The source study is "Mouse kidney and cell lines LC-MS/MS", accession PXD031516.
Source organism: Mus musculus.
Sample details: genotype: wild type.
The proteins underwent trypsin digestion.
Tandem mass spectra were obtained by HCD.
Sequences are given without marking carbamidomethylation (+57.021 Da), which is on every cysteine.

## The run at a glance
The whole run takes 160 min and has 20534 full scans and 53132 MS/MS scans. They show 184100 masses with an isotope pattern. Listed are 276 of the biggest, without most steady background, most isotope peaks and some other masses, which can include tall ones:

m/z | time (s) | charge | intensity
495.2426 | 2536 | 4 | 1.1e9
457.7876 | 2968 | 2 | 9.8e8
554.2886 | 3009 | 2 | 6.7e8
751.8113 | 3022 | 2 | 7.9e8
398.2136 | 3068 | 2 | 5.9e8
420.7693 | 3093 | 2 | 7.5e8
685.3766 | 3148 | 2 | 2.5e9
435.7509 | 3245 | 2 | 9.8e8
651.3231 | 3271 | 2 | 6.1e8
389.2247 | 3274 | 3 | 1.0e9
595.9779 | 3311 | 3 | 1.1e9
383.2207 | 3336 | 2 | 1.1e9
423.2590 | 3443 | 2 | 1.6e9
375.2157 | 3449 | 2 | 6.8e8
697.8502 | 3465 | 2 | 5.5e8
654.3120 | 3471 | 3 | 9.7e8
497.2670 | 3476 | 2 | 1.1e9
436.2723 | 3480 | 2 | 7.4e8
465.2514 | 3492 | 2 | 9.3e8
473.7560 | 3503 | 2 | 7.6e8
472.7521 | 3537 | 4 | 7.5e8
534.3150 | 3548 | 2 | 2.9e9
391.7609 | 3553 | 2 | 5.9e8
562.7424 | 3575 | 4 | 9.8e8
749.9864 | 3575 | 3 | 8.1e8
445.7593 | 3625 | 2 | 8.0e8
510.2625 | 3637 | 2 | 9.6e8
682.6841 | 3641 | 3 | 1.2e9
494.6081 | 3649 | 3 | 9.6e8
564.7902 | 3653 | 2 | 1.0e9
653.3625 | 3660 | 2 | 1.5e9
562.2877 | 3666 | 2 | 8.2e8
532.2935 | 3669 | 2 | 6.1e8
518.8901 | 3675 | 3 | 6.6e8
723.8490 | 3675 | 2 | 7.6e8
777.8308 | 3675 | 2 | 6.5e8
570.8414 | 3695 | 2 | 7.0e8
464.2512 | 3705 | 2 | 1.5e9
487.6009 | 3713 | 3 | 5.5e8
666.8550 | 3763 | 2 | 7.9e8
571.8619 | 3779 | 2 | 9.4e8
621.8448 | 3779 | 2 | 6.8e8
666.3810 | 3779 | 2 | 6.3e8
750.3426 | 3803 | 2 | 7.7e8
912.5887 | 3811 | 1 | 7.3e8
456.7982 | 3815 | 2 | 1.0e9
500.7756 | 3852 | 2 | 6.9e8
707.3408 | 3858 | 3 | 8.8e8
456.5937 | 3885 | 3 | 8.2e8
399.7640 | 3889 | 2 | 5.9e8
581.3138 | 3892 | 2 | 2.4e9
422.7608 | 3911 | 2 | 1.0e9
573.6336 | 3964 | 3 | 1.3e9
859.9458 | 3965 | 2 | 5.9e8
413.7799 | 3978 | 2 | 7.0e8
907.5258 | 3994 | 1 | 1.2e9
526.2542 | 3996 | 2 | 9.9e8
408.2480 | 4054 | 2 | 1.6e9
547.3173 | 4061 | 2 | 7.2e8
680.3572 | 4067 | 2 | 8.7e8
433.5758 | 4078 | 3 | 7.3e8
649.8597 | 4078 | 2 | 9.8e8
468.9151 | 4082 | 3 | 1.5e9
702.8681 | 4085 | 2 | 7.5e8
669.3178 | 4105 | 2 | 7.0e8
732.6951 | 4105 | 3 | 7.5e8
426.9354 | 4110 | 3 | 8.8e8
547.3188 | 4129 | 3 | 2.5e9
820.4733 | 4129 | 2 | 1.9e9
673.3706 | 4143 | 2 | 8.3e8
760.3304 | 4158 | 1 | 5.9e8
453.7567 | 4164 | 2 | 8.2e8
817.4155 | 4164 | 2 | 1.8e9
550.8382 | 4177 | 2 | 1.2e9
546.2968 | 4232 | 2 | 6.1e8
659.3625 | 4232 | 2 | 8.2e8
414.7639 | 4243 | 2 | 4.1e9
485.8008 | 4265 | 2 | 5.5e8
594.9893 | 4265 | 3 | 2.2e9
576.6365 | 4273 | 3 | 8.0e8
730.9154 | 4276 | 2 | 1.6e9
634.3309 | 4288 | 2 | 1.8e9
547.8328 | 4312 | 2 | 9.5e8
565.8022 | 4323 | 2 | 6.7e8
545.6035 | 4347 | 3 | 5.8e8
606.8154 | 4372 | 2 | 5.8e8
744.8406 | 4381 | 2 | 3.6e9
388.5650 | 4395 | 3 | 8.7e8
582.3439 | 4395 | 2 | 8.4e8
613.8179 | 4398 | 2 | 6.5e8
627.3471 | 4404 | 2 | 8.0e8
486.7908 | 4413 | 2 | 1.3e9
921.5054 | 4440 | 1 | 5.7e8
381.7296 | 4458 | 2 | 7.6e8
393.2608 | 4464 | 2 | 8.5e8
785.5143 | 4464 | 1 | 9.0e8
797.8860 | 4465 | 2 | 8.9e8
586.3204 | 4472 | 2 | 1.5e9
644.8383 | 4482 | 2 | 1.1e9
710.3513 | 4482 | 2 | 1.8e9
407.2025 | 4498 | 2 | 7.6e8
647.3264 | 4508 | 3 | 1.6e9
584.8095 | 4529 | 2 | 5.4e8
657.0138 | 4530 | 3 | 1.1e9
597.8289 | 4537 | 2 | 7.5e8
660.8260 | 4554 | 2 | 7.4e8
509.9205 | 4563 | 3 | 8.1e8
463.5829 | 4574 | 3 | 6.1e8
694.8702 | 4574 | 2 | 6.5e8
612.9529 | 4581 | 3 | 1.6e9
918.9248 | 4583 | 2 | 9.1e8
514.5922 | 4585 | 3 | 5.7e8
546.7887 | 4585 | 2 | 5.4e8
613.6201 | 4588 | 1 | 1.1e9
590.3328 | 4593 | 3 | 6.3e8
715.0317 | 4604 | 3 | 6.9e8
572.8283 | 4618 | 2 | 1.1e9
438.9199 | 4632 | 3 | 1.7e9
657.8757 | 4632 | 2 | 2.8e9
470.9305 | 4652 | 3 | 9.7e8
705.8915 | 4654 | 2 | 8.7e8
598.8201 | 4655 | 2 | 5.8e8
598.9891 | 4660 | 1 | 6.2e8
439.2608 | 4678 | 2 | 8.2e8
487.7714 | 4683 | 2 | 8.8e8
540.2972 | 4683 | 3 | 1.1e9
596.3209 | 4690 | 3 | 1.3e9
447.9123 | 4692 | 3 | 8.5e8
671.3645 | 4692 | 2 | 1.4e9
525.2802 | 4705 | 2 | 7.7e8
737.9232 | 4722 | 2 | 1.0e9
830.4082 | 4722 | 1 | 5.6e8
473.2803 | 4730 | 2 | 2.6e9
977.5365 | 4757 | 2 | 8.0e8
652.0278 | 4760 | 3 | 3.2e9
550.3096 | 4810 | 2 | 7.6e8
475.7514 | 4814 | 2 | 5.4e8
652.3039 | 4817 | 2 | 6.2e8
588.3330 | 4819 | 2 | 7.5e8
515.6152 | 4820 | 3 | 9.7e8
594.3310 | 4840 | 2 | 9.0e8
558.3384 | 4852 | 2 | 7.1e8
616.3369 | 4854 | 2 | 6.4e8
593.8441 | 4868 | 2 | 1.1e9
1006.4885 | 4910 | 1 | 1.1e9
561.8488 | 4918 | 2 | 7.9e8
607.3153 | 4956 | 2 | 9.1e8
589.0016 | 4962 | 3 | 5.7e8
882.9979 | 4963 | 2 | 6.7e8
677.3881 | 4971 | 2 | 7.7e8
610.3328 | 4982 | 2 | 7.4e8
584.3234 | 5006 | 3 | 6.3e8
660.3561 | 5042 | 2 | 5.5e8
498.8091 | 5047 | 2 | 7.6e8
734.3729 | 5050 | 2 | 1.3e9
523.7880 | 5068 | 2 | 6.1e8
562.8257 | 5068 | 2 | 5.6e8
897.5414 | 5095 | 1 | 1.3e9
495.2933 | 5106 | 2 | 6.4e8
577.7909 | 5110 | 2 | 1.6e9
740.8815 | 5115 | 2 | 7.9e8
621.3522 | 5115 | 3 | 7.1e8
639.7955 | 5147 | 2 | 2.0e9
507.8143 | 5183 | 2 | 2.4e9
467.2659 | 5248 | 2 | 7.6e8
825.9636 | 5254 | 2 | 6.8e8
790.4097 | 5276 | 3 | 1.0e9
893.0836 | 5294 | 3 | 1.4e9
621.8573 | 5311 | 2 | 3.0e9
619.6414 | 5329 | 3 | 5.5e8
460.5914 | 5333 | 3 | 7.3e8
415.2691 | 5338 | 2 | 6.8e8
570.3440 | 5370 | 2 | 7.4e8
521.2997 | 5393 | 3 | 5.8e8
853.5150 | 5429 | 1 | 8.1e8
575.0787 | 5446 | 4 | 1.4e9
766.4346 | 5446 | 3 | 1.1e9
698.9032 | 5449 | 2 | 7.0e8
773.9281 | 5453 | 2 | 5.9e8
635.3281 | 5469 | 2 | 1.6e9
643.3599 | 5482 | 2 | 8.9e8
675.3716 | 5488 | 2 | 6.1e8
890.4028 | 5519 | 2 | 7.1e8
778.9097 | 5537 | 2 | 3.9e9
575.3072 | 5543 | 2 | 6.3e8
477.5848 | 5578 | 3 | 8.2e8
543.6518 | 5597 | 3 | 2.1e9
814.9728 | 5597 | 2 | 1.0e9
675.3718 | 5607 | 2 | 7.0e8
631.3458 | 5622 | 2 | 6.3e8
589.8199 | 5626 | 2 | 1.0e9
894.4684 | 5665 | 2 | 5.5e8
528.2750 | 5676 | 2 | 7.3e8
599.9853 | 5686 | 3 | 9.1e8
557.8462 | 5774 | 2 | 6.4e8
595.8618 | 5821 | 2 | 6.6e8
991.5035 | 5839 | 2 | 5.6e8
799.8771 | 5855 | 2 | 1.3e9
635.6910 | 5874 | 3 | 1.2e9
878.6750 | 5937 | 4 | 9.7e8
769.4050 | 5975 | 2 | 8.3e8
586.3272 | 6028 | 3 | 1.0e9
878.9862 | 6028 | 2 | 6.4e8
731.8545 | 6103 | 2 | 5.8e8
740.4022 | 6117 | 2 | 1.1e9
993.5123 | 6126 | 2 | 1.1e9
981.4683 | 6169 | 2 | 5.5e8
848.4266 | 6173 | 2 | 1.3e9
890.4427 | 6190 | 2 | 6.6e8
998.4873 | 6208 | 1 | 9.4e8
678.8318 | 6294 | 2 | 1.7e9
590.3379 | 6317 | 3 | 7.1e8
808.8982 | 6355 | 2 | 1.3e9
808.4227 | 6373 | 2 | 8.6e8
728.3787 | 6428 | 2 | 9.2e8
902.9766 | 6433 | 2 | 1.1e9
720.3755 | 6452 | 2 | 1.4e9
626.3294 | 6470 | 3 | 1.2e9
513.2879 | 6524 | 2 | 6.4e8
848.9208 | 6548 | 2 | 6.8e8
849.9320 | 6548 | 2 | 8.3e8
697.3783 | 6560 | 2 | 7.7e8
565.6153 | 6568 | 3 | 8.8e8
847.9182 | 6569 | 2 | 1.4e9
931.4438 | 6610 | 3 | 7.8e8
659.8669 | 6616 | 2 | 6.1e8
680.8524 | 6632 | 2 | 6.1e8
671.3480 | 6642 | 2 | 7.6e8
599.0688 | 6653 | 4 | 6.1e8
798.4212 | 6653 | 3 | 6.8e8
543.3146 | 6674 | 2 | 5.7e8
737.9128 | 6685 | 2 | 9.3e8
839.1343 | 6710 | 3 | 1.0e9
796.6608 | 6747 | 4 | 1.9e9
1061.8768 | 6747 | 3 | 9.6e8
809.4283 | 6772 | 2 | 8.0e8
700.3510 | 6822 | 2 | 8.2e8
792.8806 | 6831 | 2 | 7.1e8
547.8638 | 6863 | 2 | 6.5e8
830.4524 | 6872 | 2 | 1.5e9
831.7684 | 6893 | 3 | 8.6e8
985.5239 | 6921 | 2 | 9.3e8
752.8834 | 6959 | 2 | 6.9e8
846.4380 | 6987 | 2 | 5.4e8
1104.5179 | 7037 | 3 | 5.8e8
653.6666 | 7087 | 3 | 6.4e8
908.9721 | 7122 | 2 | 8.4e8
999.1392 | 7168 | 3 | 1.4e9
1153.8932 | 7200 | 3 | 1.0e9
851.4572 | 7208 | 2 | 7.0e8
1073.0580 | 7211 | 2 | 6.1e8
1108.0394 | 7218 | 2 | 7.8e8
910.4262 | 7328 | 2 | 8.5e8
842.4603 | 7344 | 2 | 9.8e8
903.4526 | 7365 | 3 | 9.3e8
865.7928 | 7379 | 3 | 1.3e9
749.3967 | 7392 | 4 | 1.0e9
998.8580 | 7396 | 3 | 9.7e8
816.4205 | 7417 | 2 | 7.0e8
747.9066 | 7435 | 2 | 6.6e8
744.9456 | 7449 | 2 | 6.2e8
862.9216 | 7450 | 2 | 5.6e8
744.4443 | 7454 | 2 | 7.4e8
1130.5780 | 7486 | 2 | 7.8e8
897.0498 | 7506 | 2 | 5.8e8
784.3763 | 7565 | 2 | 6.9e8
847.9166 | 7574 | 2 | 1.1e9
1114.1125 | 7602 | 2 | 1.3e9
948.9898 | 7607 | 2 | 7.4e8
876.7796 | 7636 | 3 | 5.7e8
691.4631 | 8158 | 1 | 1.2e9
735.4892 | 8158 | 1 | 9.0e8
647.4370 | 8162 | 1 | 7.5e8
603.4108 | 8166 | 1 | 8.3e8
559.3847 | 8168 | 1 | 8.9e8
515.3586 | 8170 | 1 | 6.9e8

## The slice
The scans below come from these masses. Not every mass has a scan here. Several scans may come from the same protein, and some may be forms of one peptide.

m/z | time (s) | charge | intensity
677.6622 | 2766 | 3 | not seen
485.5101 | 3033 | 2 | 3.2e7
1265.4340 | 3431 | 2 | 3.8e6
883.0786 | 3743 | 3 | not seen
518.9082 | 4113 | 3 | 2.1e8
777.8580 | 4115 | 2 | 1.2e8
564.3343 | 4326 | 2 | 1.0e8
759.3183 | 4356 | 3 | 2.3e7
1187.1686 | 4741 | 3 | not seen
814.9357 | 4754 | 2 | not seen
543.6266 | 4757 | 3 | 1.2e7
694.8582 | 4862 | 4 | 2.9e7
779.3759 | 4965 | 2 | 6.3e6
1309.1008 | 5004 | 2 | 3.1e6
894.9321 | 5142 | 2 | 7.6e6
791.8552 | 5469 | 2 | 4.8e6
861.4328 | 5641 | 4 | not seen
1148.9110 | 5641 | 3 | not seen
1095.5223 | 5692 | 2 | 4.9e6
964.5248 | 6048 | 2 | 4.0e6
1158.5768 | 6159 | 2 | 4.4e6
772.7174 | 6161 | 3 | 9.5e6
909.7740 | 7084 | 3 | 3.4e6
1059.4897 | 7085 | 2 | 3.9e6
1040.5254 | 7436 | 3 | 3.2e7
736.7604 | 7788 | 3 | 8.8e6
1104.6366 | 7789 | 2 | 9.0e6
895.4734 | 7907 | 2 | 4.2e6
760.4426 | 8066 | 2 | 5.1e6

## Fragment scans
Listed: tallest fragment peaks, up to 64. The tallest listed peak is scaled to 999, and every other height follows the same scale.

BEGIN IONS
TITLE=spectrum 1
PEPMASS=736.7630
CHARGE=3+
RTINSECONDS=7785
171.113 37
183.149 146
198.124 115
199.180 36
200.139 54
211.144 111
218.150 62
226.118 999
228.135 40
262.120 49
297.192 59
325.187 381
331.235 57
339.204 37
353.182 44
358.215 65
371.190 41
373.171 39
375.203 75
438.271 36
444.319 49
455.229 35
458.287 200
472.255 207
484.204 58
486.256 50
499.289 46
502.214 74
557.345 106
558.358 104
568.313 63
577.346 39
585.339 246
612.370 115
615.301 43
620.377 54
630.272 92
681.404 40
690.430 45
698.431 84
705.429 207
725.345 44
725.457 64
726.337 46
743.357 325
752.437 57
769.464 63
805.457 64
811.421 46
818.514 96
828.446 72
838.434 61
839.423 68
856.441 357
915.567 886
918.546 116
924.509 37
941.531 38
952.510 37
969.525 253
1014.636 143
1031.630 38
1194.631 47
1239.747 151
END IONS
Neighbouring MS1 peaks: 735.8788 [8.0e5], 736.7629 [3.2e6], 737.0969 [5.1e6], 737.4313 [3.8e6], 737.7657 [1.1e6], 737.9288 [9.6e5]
Fragment matches: PQ internal at 226.118, y8 at 915.567, PQV internal at 325.187, b7 at 856.441, b6 at 743.357, b8 at 969.525, PLFNI internal at 585.339, PLFN internal at 472.255, y6 at 705.429, y8++ at 458.287, y11 at 1239.747, IP-CO internal at 183.149, y9 at 1014.636, y16++ at 918.546, PQ-CO internal at 198.124, IP internal at 211.144, y5 at 558.358, y7 at 818.514, b5 at 630.272, LFN internal at 375.203, b4 at 502.214, a7 at 828.446, PLF internal at 358.215, y2 at 218.150, b7-H2O at 838.434, b4-H2O at 484.204, y3 at 331.235, y11++ at 620.377, y2-H2O at 200.139, FN internal at 262.120, y4 at 444.319, b10 at 1194.631, KEQL internal at 499.289, b6-NH3 at 726.337, EQL-H2O internal at 353.182, b6-H2O at 725.345, EQL internal at 371.190, QV internal at 228.135, b3 at 373.171, a8 at 941.531, IPQ internal at 339.204, IPQV internal at 438.271
Interpretation: DEKEQLIIPQVPLFNILAK
Certainty: 0.99
From: Ubiquitin carboxyl-terminal hydrolase 39 (Usp39, Q3TIX9)

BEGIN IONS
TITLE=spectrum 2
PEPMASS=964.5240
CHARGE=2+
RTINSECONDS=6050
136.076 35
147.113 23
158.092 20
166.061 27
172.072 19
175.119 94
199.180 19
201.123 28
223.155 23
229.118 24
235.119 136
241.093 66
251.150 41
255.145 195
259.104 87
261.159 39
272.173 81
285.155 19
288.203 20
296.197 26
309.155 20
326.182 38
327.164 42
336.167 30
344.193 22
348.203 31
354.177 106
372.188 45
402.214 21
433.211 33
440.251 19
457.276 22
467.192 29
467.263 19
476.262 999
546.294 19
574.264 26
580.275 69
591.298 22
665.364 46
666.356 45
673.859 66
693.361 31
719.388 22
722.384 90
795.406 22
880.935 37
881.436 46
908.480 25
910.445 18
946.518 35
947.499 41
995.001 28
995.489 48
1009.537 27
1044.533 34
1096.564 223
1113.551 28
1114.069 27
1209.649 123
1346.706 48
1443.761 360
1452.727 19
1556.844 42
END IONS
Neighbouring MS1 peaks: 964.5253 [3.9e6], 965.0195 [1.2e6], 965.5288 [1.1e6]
Fragment matches: y12 at 1443.761, y9 at 1096.564, y10 at 1209.649, b4-H2O at 354.177, y1 at 175.119, y12++ at 722.384, b3 at 259.104, b3-H2O at 241.093, y11++ at 673.859, y11 at 1346.706, y5 at 666.356, b4 at 372.188, y13 at 1556.844, Y immonium at 136.076, LPH internal at 348.203, y8 at 1009.537, y7 at 908.480, y6 at 795.406, a4 at 344.193, b7 at 719.388, y1-NH3 at 158.092, b2 at 172.072, b5-H2O at 467.263
Interpretation: GNSILPHISTLESIYQR
Certainty: 0.90
From: Signal transducer and transcription activator 6 (Stat6, P52633)

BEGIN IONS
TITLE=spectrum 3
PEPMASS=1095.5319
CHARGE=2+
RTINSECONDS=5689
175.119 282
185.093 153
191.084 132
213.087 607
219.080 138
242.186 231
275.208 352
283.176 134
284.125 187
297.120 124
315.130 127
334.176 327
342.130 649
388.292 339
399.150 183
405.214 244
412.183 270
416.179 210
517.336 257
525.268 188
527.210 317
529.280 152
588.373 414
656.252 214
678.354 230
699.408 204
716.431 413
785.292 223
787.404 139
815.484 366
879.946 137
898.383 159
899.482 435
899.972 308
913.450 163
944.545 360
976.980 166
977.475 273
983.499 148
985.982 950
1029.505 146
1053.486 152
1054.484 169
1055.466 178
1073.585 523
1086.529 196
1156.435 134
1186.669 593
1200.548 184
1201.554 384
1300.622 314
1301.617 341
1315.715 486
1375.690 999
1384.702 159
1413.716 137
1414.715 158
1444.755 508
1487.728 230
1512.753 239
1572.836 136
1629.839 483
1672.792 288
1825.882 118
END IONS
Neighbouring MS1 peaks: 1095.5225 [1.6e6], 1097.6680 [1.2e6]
Fragment matches: y17++ at 985.982, PDE internal at 342.130, PD internal at 213.087, y10 at 1186.669, y9 at 1073.585, y12 at 1444.755, y11 at 1315.715, y14 at 1629.839, y5 at 588.373, y6 at 716.431, y8 at 944.545, y2 at 275.208, y3 at 388.292, PDEGQ internal at 527.210, y17-NH3++ at 977.475, y4 at 517.336, LK internal at 242.186, PDEGQE internal at 656.252, y6-NH3 at 699.408, PDEG internal at 399.150, y17-H2O++ at 976.980, SP internal at 185.093, y18++ at 1029.505, b2 at 219.080, y15++ at 879.946, a2 at 191.084, EGQ internal at 315.130, EGQ-H2O internal at 297.120
Interpretation: MSPDEGQEELEEVQAELKK with an M+1 precursor
Certainty: 0.90
From: Putative divalent cation/proton antiporter TMEM165 (Tmem165, P52875)

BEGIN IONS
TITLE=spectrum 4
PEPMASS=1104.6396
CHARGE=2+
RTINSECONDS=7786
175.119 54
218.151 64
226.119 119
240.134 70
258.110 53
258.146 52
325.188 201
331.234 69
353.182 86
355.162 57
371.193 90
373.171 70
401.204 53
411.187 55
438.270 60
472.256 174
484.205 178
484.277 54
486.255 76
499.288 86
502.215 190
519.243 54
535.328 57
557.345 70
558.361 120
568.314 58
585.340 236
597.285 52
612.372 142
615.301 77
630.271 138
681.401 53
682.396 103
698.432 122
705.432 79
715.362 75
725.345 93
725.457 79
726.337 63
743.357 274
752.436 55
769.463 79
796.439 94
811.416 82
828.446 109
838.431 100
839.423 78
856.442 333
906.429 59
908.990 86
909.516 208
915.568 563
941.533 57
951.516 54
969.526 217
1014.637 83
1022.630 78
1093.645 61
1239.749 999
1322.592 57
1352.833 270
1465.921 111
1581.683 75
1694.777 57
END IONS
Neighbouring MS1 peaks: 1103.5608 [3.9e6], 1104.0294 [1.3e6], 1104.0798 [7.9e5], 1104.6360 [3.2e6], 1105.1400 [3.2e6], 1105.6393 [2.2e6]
The same neutral mass as scan 1, at another charge and at about the same time. Recurring here: scan 1's b8, y2, y3, y5, y6, y8, y9 and y11.
Fragment matches: y11 at 1239.749, y8 at 915.568, b7 at 856.442, b6 at 743.357, y12 at 1352.833, PLFNI internal at 585.340, b8 at 969.526, PQV internal at 325.188, b4 at 502.215, b4-H2O at 484.205, PLFN internal at 472.256, b5 at 630.271, y5 at 558.361, PQ internal at 226.119, y13 at 1465.921, a7 at 828.446, PQVPLF internal at 682.396, b7-H2O at 838.431, b6-H2O at 725.345, EQL internal at 371.193, KEQL internal at 499.288, EQL-H2O internal at 353.182, y9 at 1014.637, y6 at 705.432, b7-NH3 at 839.423, a6 at 715.362, b3 at 373.171, EK-H2O internal at 240.134, y3 at 331.234, y2 at 218.151, b6-NH3 at 726.337, IPQV internal at 438.270, b3-H2O at 355.162, PQVPL internal at 535.328, a8 at 941.533, EQLI internal at 484.277, b8-H2O at 951.516, EQ internal at 258.110, EK internal at 258.146
Interpretation: DEKEQLIIPQVPLFNILAK
Certainty: 0.99
From: Ubiquitin carboxyl-terminal hydrolase 39 (Usp39, Q3TIX9)

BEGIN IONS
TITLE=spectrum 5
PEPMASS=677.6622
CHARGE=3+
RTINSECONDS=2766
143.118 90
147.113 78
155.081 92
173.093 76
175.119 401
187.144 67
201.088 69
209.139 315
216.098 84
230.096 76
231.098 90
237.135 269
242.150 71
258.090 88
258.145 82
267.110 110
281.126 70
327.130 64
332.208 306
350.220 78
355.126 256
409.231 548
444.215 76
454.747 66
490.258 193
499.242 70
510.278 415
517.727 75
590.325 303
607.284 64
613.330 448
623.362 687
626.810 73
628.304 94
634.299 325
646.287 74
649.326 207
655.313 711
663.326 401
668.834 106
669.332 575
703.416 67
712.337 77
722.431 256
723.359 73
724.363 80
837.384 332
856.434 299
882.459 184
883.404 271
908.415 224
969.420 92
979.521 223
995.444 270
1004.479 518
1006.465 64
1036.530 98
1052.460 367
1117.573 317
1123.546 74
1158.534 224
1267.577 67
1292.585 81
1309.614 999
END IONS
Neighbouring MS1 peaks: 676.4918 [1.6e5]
Fragment matches: y5 at 623.362, y3 at 409.231, y4 at 510.278, y1 at 175.119, b10 at 1052.460, b7 at 837.384, b9 at 995.444, y6 at 722.431, b8 at 908.415, y8 at 979.521, y8++ at 490.258, y7 at 882.459, y9 at 1036.530, ASG internal at 216.098, b4 at 444.215, b10-H2O++ at 517.727, y10 at 1123.546, b5 at 607.284
Interpretation: SRAEYTEASGPCVLTPHR
Certainty: 0.99
From: 2-aminoethanethiol dioxygenase (Ado, Q6PDY2)

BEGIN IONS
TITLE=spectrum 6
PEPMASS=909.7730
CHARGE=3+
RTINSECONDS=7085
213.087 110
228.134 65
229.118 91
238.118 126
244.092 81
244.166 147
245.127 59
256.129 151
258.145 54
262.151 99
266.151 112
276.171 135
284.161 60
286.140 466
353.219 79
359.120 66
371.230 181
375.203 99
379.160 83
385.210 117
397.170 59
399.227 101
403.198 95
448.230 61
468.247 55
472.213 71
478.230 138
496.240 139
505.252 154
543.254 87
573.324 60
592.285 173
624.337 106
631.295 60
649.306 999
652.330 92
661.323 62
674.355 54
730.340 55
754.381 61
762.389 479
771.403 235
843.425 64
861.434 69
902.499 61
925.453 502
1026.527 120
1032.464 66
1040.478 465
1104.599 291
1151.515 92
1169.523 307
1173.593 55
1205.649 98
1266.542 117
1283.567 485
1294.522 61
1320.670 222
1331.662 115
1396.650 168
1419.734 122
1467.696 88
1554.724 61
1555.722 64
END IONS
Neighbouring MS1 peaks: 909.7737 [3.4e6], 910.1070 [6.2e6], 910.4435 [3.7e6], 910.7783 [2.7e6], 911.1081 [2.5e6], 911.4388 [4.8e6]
Fragment matches: y6 at 649.306, y8 at 925.453, y11 at 1283.567, y7 at 762.389, y9 at 1040.478, y10 at 1169.523, b7 at 771.403, y5 at 592.285, y12 at 1396.650, y4 at 505.252, PSA internal at 256.129, PDPSV internal at 496.240, b2 at 276.171, PSA-H2O internal at 238.118, b10 at 1026.527, y11-NH3 at 1266.542, b13 at 1331.662, PSV-H2O internal at 266.151, PD internal at 213.087, y2 at 262.151, PSAF internal at 403.198, y10-H2O at 1151.515, y13 at 1467.696, NE internal at 244.092, NED internal at 359.120, LN internal at 228.134, y14 isotope at 1555.722, b7-NH3 at 754.381, y3 at 448.230, y14 at 1554.724, PSV internal at 284.161, y6-H2O at 631.295, y2-NH3 at 245.127, PDPS internal at 397.170, b11 at 1173.593, PSVPS internal at 468.247, IGS internal at 258.145
Interpretation: FKPDPSVPSAFSALNEDYIGSGWSR
Certainty: 0.99
From: Nuclease EXOG, mitochondrial (Exog, Q8C163)
Apparently also in the isolation window: LDGLVDTPTGYIESLPK/2 at m/z 909.48, with b2 at 229.118, y2 at 244.166, b3 at 286.140, b4 at 399.227, y5 at 573.324, y10 at 1104.599, y11 at 1205.649, y12 at 1320.670, y13 at 1419.734

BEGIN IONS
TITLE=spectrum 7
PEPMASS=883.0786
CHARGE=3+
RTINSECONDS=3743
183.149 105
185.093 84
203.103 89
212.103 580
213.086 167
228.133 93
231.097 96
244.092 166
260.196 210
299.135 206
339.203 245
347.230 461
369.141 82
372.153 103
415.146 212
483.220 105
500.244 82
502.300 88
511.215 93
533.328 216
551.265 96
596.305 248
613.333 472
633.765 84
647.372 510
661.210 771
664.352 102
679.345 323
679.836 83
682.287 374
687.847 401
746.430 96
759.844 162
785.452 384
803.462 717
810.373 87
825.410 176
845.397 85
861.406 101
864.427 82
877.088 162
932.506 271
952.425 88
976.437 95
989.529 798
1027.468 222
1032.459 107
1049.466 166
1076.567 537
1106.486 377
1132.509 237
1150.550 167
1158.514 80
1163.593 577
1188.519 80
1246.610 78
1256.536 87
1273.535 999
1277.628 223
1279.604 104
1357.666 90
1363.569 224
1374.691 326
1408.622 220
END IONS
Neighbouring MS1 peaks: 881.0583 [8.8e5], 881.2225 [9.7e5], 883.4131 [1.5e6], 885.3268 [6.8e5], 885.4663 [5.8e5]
Fragment matches: b11 at 1273.535, y10 at 989.529, PDSDMD internal at 661.210, y8 at 803.462, PN internal at 212.103, y12 at 1163.593, y11 at 1076.567, y6 at 647.372, b5 at 613.333, y3 at 347.230, y14++ at 687.847, y8-H2O at 785.452, y14 at 1374.691, y9 at 932.506, b5-NH3 at 596.305, b3-H2O at 339.203, y13 at 1277.628, b9 at 1027.468, y5 at 533.328, PDSD internal at 415.146, y2 at 260.196, PNS internal at 299.135, b7 at 825.410, PD internal at 213.086, DQ internal at 244.092, DQQ internal at 372.153, y14-NH3 at 1357.666, PD-CO internal at 185.093, KDQQ internal at 500.244, b10 at 1158.514
Interpretation: IKDQQPDSDMDPNSSGEGVNSVSIK
Certainty: 0.99
From: Transformation/transcription domain-associated protein (Trrap, Q80YV3)

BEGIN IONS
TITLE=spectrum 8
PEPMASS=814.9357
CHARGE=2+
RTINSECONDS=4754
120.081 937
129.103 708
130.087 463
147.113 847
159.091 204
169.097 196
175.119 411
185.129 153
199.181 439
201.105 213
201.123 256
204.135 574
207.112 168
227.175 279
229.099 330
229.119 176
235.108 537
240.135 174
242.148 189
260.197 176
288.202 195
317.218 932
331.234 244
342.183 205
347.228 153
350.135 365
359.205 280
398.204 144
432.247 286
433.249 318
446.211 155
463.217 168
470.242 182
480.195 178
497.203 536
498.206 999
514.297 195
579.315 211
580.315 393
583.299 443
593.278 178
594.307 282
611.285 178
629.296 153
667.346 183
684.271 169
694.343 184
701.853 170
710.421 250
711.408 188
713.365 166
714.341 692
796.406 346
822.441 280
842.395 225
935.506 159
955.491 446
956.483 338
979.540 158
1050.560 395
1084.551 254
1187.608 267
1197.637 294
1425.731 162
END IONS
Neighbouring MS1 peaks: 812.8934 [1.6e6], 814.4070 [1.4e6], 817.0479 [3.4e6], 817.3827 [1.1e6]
Fragment matches: F immonium at 120.081, y1 at 147.113, y1-H2O at 129.103, y1-NH3 at 130.087, a2 at 199.181, y9 at 1050.560, y10++ at 594.307, y7 at 822.441, b2 at 227.175, y10 at 1187.608, y3 at 331.234, b6 at 694.343, y2 at 260.197, y12++ at 701.853, DISF internal at 463.217, y8 at 935.506
Interpretation: LLSQHDISFQEALK
Certainty: 0.99
From: 2',5'-phosphodiesterase 12 (Pde12, Q3TIU4)

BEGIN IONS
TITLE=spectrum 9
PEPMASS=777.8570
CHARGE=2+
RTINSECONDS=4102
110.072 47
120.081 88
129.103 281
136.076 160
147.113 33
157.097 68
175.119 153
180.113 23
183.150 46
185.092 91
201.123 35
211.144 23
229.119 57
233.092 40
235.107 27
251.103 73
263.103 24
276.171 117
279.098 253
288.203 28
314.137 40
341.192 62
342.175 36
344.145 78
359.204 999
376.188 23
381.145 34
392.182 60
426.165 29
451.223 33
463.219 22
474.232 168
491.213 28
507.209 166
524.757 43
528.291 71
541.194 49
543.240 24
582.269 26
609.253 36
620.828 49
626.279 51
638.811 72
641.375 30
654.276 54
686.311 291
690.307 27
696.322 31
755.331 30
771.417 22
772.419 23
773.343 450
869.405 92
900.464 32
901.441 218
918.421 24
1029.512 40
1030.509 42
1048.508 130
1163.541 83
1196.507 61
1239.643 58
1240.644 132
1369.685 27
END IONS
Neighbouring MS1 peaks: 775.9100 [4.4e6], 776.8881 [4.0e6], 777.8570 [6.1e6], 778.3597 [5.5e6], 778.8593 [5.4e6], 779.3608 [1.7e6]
Fragment matches: y3 at 359.204, y7 at 773.343, y6 at 686.311, b2 at 279.098, y8 at 901.441, y4 at 474.232, b4 at 507.209, Y immonium at 136.076, y1 at 175.119, y9 at 1048.508, FK internal at 276.171, b7 at 869.405, SP internal at 185.092, F immonium at 120.081, y10 at 1163.541, DLD internal at 344.145, a2 at 251.103, y11++ at 638.811, SP-CO internal at 157.097, y3-H2O at 341.192, b10 at 1196.507, b3 at 392.182, DL internal at 229.119, b5 at 654.276, a5 at 626.279, y9++ at 524.757, y3-NH3 at 342.175, DL-CO internal at 201.123, y8++ at 451.223, y12++ at 696.322, y7-H2O at 755.331, DLDF internal at 491.213, DF-CO internal at 235.107, y10++ at 582.269, DF internal at 263.103, LDF internal at 376.188
Interpretation: YDLDFKSPDDPSR
Certainty: 0.99
From: Alpha-enolase (Eno1, P17182)

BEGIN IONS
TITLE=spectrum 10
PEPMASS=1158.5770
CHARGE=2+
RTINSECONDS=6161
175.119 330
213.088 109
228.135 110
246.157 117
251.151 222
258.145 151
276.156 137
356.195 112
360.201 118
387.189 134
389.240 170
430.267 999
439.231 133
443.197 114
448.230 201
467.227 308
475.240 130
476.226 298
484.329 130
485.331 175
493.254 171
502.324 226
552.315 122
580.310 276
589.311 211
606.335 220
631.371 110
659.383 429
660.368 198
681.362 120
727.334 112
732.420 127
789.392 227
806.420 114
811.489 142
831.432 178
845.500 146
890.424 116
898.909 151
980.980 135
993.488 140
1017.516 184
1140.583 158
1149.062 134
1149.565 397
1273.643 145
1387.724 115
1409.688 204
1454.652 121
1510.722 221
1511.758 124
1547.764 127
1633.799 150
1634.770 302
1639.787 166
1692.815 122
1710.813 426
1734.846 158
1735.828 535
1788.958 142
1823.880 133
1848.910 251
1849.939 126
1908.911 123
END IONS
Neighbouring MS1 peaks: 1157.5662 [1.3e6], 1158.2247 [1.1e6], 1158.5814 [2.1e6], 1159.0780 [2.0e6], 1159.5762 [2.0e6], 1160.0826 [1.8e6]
Fragment matches: y16 at 1710.813, precursor-H2O++ at 1149.565, b4-NH3 at 476.226, b7-NH3 at 789.392, y4 at 502.324, y14 at 1510.722, b5 at 606.335, b5-NH3 at 589.311, y13 at 1409.688, b4 at 493.254, y3 at 389.240, y15 at 1639.787, b17-H2O++ at 898.909, y2-H2O at 258.145, y7 at 845.500, y2 at 276.156, y18++ at 980.980, y17 at 1823.880, b4-H2O at 475.240, y6 at 732.420, y16-H2O at 1692.815, b7 at 806.420, b14-H2O++ at 727.334, b3 at 356.195, y5 at 631.371, b2 at 228.135
Interpretation: QVQHLAETGSSMSDLTELLEK
Certainty: 0.99
From: Superkiller complex protein 3 (Skic3, F8VPK0)

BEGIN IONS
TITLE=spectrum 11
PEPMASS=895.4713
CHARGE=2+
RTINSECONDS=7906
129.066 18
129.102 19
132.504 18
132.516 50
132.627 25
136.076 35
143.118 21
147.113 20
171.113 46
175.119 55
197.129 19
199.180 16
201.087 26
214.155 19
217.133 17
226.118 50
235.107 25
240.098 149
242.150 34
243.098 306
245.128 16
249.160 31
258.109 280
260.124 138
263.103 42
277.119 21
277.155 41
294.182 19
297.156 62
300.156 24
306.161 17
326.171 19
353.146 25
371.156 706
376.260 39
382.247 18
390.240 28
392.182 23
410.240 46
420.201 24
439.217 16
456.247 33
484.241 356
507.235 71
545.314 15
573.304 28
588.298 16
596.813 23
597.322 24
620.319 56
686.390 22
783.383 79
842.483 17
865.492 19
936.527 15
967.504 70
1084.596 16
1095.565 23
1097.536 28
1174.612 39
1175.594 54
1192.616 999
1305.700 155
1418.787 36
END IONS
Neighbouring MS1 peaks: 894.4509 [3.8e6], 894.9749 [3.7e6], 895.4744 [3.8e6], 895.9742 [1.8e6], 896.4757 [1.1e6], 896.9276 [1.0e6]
Fragment matches: y10 at 1192.616, b2 at 258.109, y11 at 1305.700, b2-H2O at 240.098, y8 at 967.504, y1 at 175.119, b10 at 1175.594, y10-H2O at 1174.612, y10++ at 596.813, b10++ at 588.298
Interpretation: EQQVLQPSHQIQAQR
Certainty: 0.70
Lower-ranked matches: EQQVLPQSHQIQAQR [0.15]; none of these [0.15]
From: DNA-(apurinic or apyrimidinic site) endonuclease 2 (Apex2, Q68G58), if the peptide is right

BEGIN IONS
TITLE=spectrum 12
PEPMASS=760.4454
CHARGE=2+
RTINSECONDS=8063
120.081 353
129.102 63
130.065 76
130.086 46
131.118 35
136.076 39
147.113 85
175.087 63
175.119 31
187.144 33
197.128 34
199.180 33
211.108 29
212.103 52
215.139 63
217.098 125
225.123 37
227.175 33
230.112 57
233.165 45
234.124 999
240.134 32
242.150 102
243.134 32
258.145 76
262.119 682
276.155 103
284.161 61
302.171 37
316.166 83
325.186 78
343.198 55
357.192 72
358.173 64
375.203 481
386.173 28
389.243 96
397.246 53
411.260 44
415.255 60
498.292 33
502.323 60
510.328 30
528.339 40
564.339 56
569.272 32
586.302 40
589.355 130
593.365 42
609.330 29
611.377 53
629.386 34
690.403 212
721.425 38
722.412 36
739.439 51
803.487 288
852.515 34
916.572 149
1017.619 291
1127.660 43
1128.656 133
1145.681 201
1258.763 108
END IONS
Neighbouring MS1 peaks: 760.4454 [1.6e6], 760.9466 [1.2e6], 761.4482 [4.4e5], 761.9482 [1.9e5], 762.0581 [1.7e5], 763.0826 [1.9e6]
Fragment matches: a2 at 234.124, b2 at 262.119, b3 at 375.203, F immonium at 120.081, y9 at 1017.619, y7 at 803.487, y6 at 690.403, y10 at 1145.681, y8 at 916.572, y10-NH3 at 1128.656, y5 at 589.355, y11 at 1258.763, y2 at 276.155, IQ internal at 242.150, y3 at 389.243, y1 at 147.113, IQT-H2O internal at 325.186, y2-H2O at 258.145, b3-H2O at 357.192, b3-NH3 at 358.173, TI internal at 215.139, y1-H2O at 129.102, LTS-H2O internal at 284.161, y4 at 502.323, ILTS internal at 415.255, QT internal at 230.112, y10-H2O++ at 564.339, IQT internal at 343.198, QT-H2O internal at 212.103, y1-NH3 at 130.086, y10-H2O at 1127.660, b5-H2O at 586.302, LTS internal at 302.171, IE-H2O internal at 225.123, TI-H2O internal at 197.128, TI-CO internal at 187.144, IL-CO internal at 199.180, IL internal at 227.175, IE internal at 243.134
Interpretation: NFIQTILTSLIEK
Certainty: 0.90
From: Transformation/transcription domain-associated protein (Trrap, Q80YV3)

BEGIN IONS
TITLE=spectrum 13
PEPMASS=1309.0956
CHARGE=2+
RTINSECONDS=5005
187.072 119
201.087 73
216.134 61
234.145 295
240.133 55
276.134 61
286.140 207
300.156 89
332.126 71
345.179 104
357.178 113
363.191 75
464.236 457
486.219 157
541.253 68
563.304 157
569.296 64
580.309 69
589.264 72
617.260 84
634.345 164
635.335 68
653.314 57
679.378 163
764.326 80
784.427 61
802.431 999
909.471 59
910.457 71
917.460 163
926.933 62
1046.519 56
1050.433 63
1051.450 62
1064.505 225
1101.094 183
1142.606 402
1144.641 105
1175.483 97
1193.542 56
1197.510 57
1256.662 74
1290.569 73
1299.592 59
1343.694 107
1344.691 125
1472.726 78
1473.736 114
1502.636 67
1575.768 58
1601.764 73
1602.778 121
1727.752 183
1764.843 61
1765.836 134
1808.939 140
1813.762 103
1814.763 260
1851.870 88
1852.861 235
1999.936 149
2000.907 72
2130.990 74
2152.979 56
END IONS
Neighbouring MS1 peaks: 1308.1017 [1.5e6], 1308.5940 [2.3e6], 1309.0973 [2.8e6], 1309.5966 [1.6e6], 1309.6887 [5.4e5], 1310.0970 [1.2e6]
Fragment matches: y16 at 1727.752, y11 at 1175.483, y14 at 1502.636
Interpretation: SSFQVLNNPQAQQGCSCGSSFSVK
Certainty: 0.55
Lower-ranked matches: none of these [0.45]
From: Iron-sulfur cluster assembly 2 homolog, mitochondrial (Isca2, Q9DCB8), if the peptide is right

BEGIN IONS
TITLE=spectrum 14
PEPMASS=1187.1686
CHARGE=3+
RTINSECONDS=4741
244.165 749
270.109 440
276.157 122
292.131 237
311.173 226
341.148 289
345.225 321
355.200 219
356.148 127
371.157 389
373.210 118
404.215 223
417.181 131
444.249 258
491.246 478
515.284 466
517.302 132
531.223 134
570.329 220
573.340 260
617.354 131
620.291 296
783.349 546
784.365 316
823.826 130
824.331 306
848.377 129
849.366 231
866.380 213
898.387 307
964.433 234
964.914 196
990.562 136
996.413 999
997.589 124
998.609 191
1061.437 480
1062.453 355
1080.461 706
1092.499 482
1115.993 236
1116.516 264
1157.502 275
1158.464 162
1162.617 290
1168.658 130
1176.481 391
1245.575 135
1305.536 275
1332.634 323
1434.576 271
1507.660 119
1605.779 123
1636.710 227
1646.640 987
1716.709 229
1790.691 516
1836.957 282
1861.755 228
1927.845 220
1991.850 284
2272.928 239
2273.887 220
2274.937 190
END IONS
Fragment matches: nothing assigned
Interpretation: no reliable match

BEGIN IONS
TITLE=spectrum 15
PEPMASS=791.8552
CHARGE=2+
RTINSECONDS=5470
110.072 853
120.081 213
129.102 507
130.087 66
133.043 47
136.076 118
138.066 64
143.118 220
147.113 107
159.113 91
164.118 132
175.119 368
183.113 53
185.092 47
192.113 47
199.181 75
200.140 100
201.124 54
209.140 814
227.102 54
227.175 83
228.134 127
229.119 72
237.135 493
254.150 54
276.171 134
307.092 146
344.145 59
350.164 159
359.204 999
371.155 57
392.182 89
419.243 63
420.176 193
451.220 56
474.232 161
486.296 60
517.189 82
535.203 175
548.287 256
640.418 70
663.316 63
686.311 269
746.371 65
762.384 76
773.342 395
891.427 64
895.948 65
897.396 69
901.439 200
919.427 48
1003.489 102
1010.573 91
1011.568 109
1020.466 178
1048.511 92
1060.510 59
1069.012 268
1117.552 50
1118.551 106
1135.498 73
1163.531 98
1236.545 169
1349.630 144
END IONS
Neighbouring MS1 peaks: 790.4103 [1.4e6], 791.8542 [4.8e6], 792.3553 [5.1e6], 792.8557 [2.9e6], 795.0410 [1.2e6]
Against scan 9, the neutral mass is about 28.00 Da heavier. Recurring here: scan 9's y3, y4, y6, y7, y8, y8++, y9 and y10. Moved by the same mass: that scan's b2 to 307.092, b3 to 420.176, b4 to 535.203, b7 to 897.396.
Fragment matches: y3 at 359.204, y7 at 773.342, y1 at 175.119, y6 at 686.311, F immonium at 120.081, y8 at 901.439, b3 at 420.176, b4 at 535.203, y4 at 474.232, b2 at 307.092, Y immonium at 136.076, y10 at 1163.531, y9 at 1048.511, a3 at 392.182, b4-H2O at 517.189, b7 at 897.396, DLD internal at 344.145, y8++ at 451.220
Interpretation: [Formyl]-YDLDFKSPDDPSR
Certainty: 0.90
From: Alpha-enolase (Eno1, P17182)

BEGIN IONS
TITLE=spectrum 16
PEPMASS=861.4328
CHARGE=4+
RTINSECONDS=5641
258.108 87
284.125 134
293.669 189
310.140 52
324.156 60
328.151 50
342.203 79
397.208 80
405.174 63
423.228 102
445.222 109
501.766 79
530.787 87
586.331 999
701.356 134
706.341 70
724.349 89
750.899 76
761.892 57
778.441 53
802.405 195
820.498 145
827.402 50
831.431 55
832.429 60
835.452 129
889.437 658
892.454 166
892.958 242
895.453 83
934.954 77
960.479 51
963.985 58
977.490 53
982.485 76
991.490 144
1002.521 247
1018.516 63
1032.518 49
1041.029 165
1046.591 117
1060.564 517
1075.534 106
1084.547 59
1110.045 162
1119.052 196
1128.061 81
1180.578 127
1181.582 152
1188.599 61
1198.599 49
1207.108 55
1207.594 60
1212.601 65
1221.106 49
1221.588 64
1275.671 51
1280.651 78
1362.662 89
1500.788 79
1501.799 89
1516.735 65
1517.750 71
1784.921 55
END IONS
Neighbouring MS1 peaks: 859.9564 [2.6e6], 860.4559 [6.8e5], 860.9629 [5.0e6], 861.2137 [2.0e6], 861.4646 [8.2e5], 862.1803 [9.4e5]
Fragment matches: y5 at 586.331, y8 at 889.437, y9 at 1002.521, b22-H2O++ at 1119.052, y7 at 802.405, y5++ at 293.669, b20++ at 1041.029, b19++ at 991.490, DPA internal at 284.125, y6 at 701.356, y8++ at 445.222, b21-H2O++ at 1075.534, y12 at 1362.662, b3-H2O at 258.108, y16++ at 895.453, b22++ at 1128.061, y9++ at 501.766, b18++ at 934.954, b19-H2O++ at 982.485, b15 isotope at 1517.750, b15 at 1516.735, b4-H2O at 405.174, y10 at 1188.599, b21++ at 1084.547, y17++ at 963.985, y15++ at 831.431, b9 at 960.479, b16++ at 827.402, b23++ at 1221.106, b20-NH3++ at 1032.518, y22++ at 1198.599
Interpretation: SSTFLSHSLSNQAGVHQSLVSSWLSTDPAKDR
Certainty: 0.90
From: Nucleoporin Nup43 (Nup43, P59235)

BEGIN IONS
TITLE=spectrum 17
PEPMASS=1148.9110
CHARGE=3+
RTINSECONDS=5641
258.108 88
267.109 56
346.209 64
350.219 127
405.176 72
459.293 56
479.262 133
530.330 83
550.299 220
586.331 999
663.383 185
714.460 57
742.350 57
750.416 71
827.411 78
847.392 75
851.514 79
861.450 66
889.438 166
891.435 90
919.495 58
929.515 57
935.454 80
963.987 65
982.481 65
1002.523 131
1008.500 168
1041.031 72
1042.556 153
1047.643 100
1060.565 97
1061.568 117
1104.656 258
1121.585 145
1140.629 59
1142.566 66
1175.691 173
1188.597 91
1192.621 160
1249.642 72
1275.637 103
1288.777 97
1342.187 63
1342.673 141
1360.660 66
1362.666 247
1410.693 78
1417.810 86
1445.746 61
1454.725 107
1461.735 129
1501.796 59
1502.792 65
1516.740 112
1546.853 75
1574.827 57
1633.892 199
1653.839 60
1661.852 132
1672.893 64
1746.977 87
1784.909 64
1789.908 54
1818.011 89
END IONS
Fragment matches: y5 at 586.331, y12 at 1362.666, y8 at 889.438, y15 at 1661.852, y9 at 1002.523, y13 at 1461.735, b15 at 1516.740, y11 at 1275.637, y10 at 1188.597, b17++ at 891.435, b3-H2O at 258.108, b16++ at 827.411, y26++ at 1410.693, b8 at 847.392, b20++ at 1041.031, b4-H2O at 405.176, precursor-NH3+++ at 1142.566, b13 at 1360.660, b19-H2O++ at 982.481, y17++ at 963.987, y25++ at 1342.187, y14 at 1574.827, b7-H2O at 742.350, y16 at 1789.908
Interpretation: SSTFLSHSLSNQAGVHQSLVSSWLSTDPAKDR with an M+2 precursor
Certainty: 0.90
From: Nucleoporin Nup43 (Nup43, P59235)

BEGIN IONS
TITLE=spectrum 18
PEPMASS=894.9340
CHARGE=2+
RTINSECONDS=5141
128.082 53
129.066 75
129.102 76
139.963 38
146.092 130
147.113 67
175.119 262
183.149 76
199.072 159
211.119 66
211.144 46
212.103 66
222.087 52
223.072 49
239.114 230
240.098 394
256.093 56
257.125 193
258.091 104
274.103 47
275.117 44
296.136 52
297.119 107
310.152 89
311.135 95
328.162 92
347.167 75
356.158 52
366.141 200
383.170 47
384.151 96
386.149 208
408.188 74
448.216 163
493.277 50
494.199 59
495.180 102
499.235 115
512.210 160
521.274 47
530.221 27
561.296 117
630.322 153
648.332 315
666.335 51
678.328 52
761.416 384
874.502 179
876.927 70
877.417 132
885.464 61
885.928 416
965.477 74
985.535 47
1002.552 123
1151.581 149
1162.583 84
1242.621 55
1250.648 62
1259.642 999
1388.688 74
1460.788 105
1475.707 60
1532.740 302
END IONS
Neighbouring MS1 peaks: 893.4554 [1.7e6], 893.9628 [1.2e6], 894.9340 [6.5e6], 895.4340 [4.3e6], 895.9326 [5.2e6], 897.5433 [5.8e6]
Fragment matches: y11 at 1259.642, precursor-H2O++ at 885.928, b2-NH3 at 240.098, y7 at 761.416, y6 at 648.332, y14 at 1532.740, y1 at 175.119, b2-H2O at 239.114, PCQ internal at 386.149, b2 at 257.125, y8 at 874.502, y4 at 448.216, b5-H2O at 512.210, y11++ at 630.322, y9 at 1002.552, y5 at 561.296, PCQI internal at 499.235, b3-NH3 at 297.119, PC internal at 258.091, b4-NH3 at 384.151, y10 at 1162.583, y3 at 347.167, y12 at 1388.688, y13 at 1475.707, GSE-H2O internal at 256.093, y11-NH3 at 1242.621, b3-H2O at 296.136, b4-H2O at 383.170, y9-NH3 at 985.535, GSE internal at 274.103, b5 at 530.221
Interpretation: QQGSEPCQILSLTGDR
Certainty: 0.99
From: Nucleoporin Nup43 (Nup43, P59235)

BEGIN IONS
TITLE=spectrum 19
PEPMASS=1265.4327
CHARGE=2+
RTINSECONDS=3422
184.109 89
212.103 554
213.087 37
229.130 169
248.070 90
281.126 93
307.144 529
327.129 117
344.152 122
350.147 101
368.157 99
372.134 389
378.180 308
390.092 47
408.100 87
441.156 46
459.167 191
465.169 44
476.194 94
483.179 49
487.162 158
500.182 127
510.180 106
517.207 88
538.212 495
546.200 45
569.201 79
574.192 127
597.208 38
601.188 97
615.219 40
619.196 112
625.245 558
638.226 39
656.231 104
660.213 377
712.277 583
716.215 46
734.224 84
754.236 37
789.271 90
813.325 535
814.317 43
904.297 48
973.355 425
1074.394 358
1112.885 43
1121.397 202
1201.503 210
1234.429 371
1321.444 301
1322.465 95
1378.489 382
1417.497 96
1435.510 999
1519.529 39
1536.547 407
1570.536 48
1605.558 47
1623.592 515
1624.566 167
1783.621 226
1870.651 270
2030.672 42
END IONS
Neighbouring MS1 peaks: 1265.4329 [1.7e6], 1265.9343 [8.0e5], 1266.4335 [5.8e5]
Fragment matches: y13 at 1435.510, y6 at 712.277, y5 at 625.245, PN internal at 212.103, y7 at 813.325, y2 at 307.144, y15 at 1623.592, y4 at 538.212, y8 at 973.355, y14 at 1536.547, PNC internal at 372.134, y12 at 1378.489, b5 at 660.213, y10 at 1234.429, y9 at 1074.394, y3 at 378.180, y17 at 1870.651, y16 at 1783.621, y20++ at 1121.397, PNCS internal at 459.167, DPNC internal at 487.162, b4 at 500.182, DPN internal at 327.129, PNCSC internal at 619.196, y13-H2O at 1417.497, CS internal at 248.070, PN-CO internal at 184.109, CSC internal at 408.100, CSC-H2O internal at 390.092, y20-NH3++ at 1112.885, y18 at 2030.672, y14-NH3 at 1519.529, DP internal at 213.087
Interpretation: [Acetyl]-MDPNCSCSTGGSCTCTSSCACK
Certainty: 0.99
From: Metallothionein-1 (Mt1, P02802)

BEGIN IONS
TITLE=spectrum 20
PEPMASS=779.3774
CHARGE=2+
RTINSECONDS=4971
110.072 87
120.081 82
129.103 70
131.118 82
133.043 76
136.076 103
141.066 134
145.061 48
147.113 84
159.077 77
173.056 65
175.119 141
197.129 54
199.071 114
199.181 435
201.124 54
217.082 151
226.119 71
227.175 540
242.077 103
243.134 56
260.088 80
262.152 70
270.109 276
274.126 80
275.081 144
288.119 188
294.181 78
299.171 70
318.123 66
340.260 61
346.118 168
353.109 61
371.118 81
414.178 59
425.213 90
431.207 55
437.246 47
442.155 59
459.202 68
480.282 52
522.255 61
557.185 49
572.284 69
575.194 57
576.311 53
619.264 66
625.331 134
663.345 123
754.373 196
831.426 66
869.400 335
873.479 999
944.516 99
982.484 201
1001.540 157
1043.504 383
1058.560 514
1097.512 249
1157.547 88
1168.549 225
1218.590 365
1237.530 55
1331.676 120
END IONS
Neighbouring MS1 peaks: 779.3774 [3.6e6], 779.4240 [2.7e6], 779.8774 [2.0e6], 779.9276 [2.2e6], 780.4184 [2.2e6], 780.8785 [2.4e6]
Fragment matches: y9 at 1043.504, b3-H2O at 270.109, b3 at 288.119, b2-H2O at 141.066, y5-H2O at 625.331, Y immonium at 136.076, y10 at 1157.547, y1 at 147.113, F immonium at 120.081, y2 at 294.181, b2 at 159.077, y1-H2O at 129.103, y7 at 831.426, y9++ at 522.255, y4 at 480.282
Interpretation: ASELNPDSTYSVFK
Certainty: 0.99
From: Superkiller complex protein 3 (Skic3, F8VPK0)
Apparently also in the isolation window: LLLCGGAPLSATTQR/2 at m/z 779.43, with y1 at 175.119, b2 at 227.175, b3 at 340.260, y5 at 576.311, y6 at 663.345, y8 at 873.479, y9 at 944.516, y10 at 1001.540, y11 at 1058.560, y12 at 1218.590, y13 at 1331.676

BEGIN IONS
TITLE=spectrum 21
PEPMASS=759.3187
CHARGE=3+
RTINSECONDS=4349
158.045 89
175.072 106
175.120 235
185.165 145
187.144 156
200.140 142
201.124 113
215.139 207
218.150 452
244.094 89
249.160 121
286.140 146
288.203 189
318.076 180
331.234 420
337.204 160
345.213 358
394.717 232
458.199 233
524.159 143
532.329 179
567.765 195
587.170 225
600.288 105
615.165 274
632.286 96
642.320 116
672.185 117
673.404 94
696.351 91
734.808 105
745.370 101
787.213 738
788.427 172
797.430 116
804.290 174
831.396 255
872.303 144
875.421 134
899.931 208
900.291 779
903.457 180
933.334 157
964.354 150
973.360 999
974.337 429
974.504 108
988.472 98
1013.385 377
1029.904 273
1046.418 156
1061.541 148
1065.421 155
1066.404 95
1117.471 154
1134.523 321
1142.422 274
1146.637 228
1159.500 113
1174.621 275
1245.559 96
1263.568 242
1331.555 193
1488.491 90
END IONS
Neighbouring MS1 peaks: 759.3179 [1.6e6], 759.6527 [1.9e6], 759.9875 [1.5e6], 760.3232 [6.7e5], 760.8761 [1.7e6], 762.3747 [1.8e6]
Fragment matches: nothing assigned
Interpretation: unassigned

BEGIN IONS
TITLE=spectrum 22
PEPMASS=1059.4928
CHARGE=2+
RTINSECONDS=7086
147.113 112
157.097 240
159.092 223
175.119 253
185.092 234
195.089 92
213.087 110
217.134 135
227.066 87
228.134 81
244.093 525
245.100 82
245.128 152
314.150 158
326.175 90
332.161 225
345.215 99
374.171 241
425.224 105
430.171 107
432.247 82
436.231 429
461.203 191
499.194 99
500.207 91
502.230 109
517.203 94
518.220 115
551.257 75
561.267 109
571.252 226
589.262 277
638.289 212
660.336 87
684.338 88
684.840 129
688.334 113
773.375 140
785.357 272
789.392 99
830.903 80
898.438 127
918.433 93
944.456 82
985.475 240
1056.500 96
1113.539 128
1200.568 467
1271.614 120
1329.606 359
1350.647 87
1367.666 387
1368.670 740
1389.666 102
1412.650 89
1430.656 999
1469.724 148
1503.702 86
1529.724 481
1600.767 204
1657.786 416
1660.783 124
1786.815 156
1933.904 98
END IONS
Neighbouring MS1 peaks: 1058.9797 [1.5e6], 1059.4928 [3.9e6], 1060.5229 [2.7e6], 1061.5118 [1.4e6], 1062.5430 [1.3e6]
Fragment matches: y12 at 1430.656, y13 at 1529.724, y10 at 1200.568, y3 at 436.231, y15 at 1657.786, y11 at 1329.606, b6 at 589.262, y6 at 785.357, y1 at 175.119, PFE internal at 374.171, y8 at 985.475, a2 at 157.097, b2 at 185.092, b6-H2O at 571.252, b3 at 332.161, y5 at 638.289, y14 at 1600.767, b4 at 461.203, b3-H2O at 314.150, y16 at 1786.815, PF internal at 245.128, PF-CO internal at 217.134, y9 at 1113.539, y7 at 898.438, b5 at 518.220, b7 at 688.334, PFEGA internal at 502.230, a6 at 561.267, y17 at 1933.904, y12-H2O at 1412.650, a7 at 660.336, GAV internal at 228.134, y4 at 551.257
Interpretation: SPFEGAVTESQSLFSDNFR
Certainty: 0.99
From: CCR4-NOT transcription complex subunit 4 (Cnot4, Q8BT14)

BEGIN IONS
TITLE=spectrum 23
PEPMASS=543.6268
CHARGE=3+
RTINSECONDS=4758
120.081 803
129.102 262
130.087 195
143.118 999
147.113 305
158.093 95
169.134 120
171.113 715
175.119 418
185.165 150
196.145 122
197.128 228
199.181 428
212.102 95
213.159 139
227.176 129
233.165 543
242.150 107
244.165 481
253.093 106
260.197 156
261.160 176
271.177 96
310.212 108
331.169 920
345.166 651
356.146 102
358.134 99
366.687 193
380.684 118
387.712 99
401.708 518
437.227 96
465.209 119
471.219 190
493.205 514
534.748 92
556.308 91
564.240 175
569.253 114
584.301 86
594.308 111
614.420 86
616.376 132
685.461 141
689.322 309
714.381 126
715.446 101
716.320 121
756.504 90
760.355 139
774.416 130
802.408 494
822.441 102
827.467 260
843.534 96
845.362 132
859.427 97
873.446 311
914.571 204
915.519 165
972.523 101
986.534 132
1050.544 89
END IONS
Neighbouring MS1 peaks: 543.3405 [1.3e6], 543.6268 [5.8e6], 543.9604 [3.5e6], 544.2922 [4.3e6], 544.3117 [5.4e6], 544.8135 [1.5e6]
The same neutral mass as scan 8, at another charge and at about the same time. Shared peaks include that scan's b2, y1, y2, y7, y9 and y10++.
Fragment matches: F immonium at 120.081, a2 at 199.181, y1 at 147.113, y1-H2O at 129.102, y1-NH3 at 130.087, y2 at 260.197, b2 at 227.176, y10++ at 594.308, y7 at 822.441, y9 at 1050.544
Interpretation: LLSQHDISFQEALK
Certainty: 0.90
From: 2',5'-phosphodiesterase 12 (Pde12, Q3TIU4)
Apparently also in the isolation window: AVASAAAALVLK/2 at m/z 542.84, with b2 at 171.113, b3 at 242.150, y7 at 685.461, y8 at 756.504, y9 at 843.534, y10 at 914.571

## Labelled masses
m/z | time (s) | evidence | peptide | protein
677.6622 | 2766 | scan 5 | SRAEYTEASGPCVLTPHR | Ado
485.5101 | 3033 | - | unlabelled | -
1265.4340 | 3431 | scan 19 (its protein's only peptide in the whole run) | [Acetyl]-MDPNCSCSTGGSCTCTSSCACK | Mt1 (rests on one peptide)
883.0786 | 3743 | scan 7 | IKDQQPDSDMDPNSSGEGVNSVSIK | Trrap
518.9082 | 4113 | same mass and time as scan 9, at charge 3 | YDLDFKSPDDPSR | Eno1
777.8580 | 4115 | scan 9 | YDLDFKSPDDPSR | Eno1
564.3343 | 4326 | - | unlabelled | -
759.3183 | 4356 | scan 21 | unlabelled | -
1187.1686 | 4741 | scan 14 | unlabelled | -
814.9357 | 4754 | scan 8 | LLSQHDISFQEALK | Pde12
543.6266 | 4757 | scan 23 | LLSQHDISFQEALK | Pde12
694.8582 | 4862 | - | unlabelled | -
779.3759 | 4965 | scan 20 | ASELNPDSTYSVFK | Skic3
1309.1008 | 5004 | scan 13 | SSFQVLNNPQAQQGCSCGSSFSVK (uncertain) | Isca2, if the peptide is right
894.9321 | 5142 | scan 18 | QQGSEPCQILSLTGDR | Nup43
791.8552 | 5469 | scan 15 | [Formyl]-YDLDFKSPDDPSR | Eno1
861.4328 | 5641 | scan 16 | SSTFLSHSLSNQAGVHQSLVSSWLSTDPAKDR | Nup43
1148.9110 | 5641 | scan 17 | SSTFLSHSLSNQAGVHQSLVSSWLSTDPAKDR with an M+2 precursor | Nup43
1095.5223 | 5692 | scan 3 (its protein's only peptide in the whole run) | MSPDEGQEELEEVQAELKK with an M+1 precursor | Tmem165 (rests on one peptide)
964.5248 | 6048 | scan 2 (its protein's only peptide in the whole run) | GNSILPHISTLESIYQR | Stat6 (rests on one peptide)
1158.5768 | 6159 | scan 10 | QVQHLAETGSSMSDLTELLEK | Skic3
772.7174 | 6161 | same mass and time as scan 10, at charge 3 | QVQHLAETGSSMSDLTELLEK | Skic3
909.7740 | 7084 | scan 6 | FKPDPSVPSAFSALNEDYIGSGWSR | Exog
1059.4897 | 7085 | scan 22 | SPFEGAVTESQSLFSDNFR | Cnot4
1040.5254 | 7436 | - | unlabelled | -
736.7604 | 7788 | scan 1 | DEKEQLIIPQVPLFNILAK | Usp39
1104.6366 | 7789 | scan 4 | DEKEQLIIPQVPLFNILAK | Usp39
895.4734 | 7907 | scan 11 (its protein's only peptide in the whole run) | EQQVLQPSHQIQAQR (uncertain) | Apex2, if the peptide is right (rests on one peptide)
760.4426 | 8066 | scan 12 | NFIQTILTSLIEK | Trrap

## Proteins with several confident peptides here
- Scans 7 and 12: 2 peptides of Transformation/transcription domain-associated protein (Trrap, Q80YV3). These scans cover residues 721-745 and 1044-1056 of its 2565 residues.
- Scans 10 and 20: 2 peptides of Superkiller complex protein 3 (Skic3, F8VPK0). These scans cover residues 624-637 and 789-809 of its 1563 residues.
- Scans 16, 17 and 18: 2 peptides of Nucleoporin Nup43 (Nup43, P59235). These scans cover residues 202-217 and 308-339 of its 380 residues.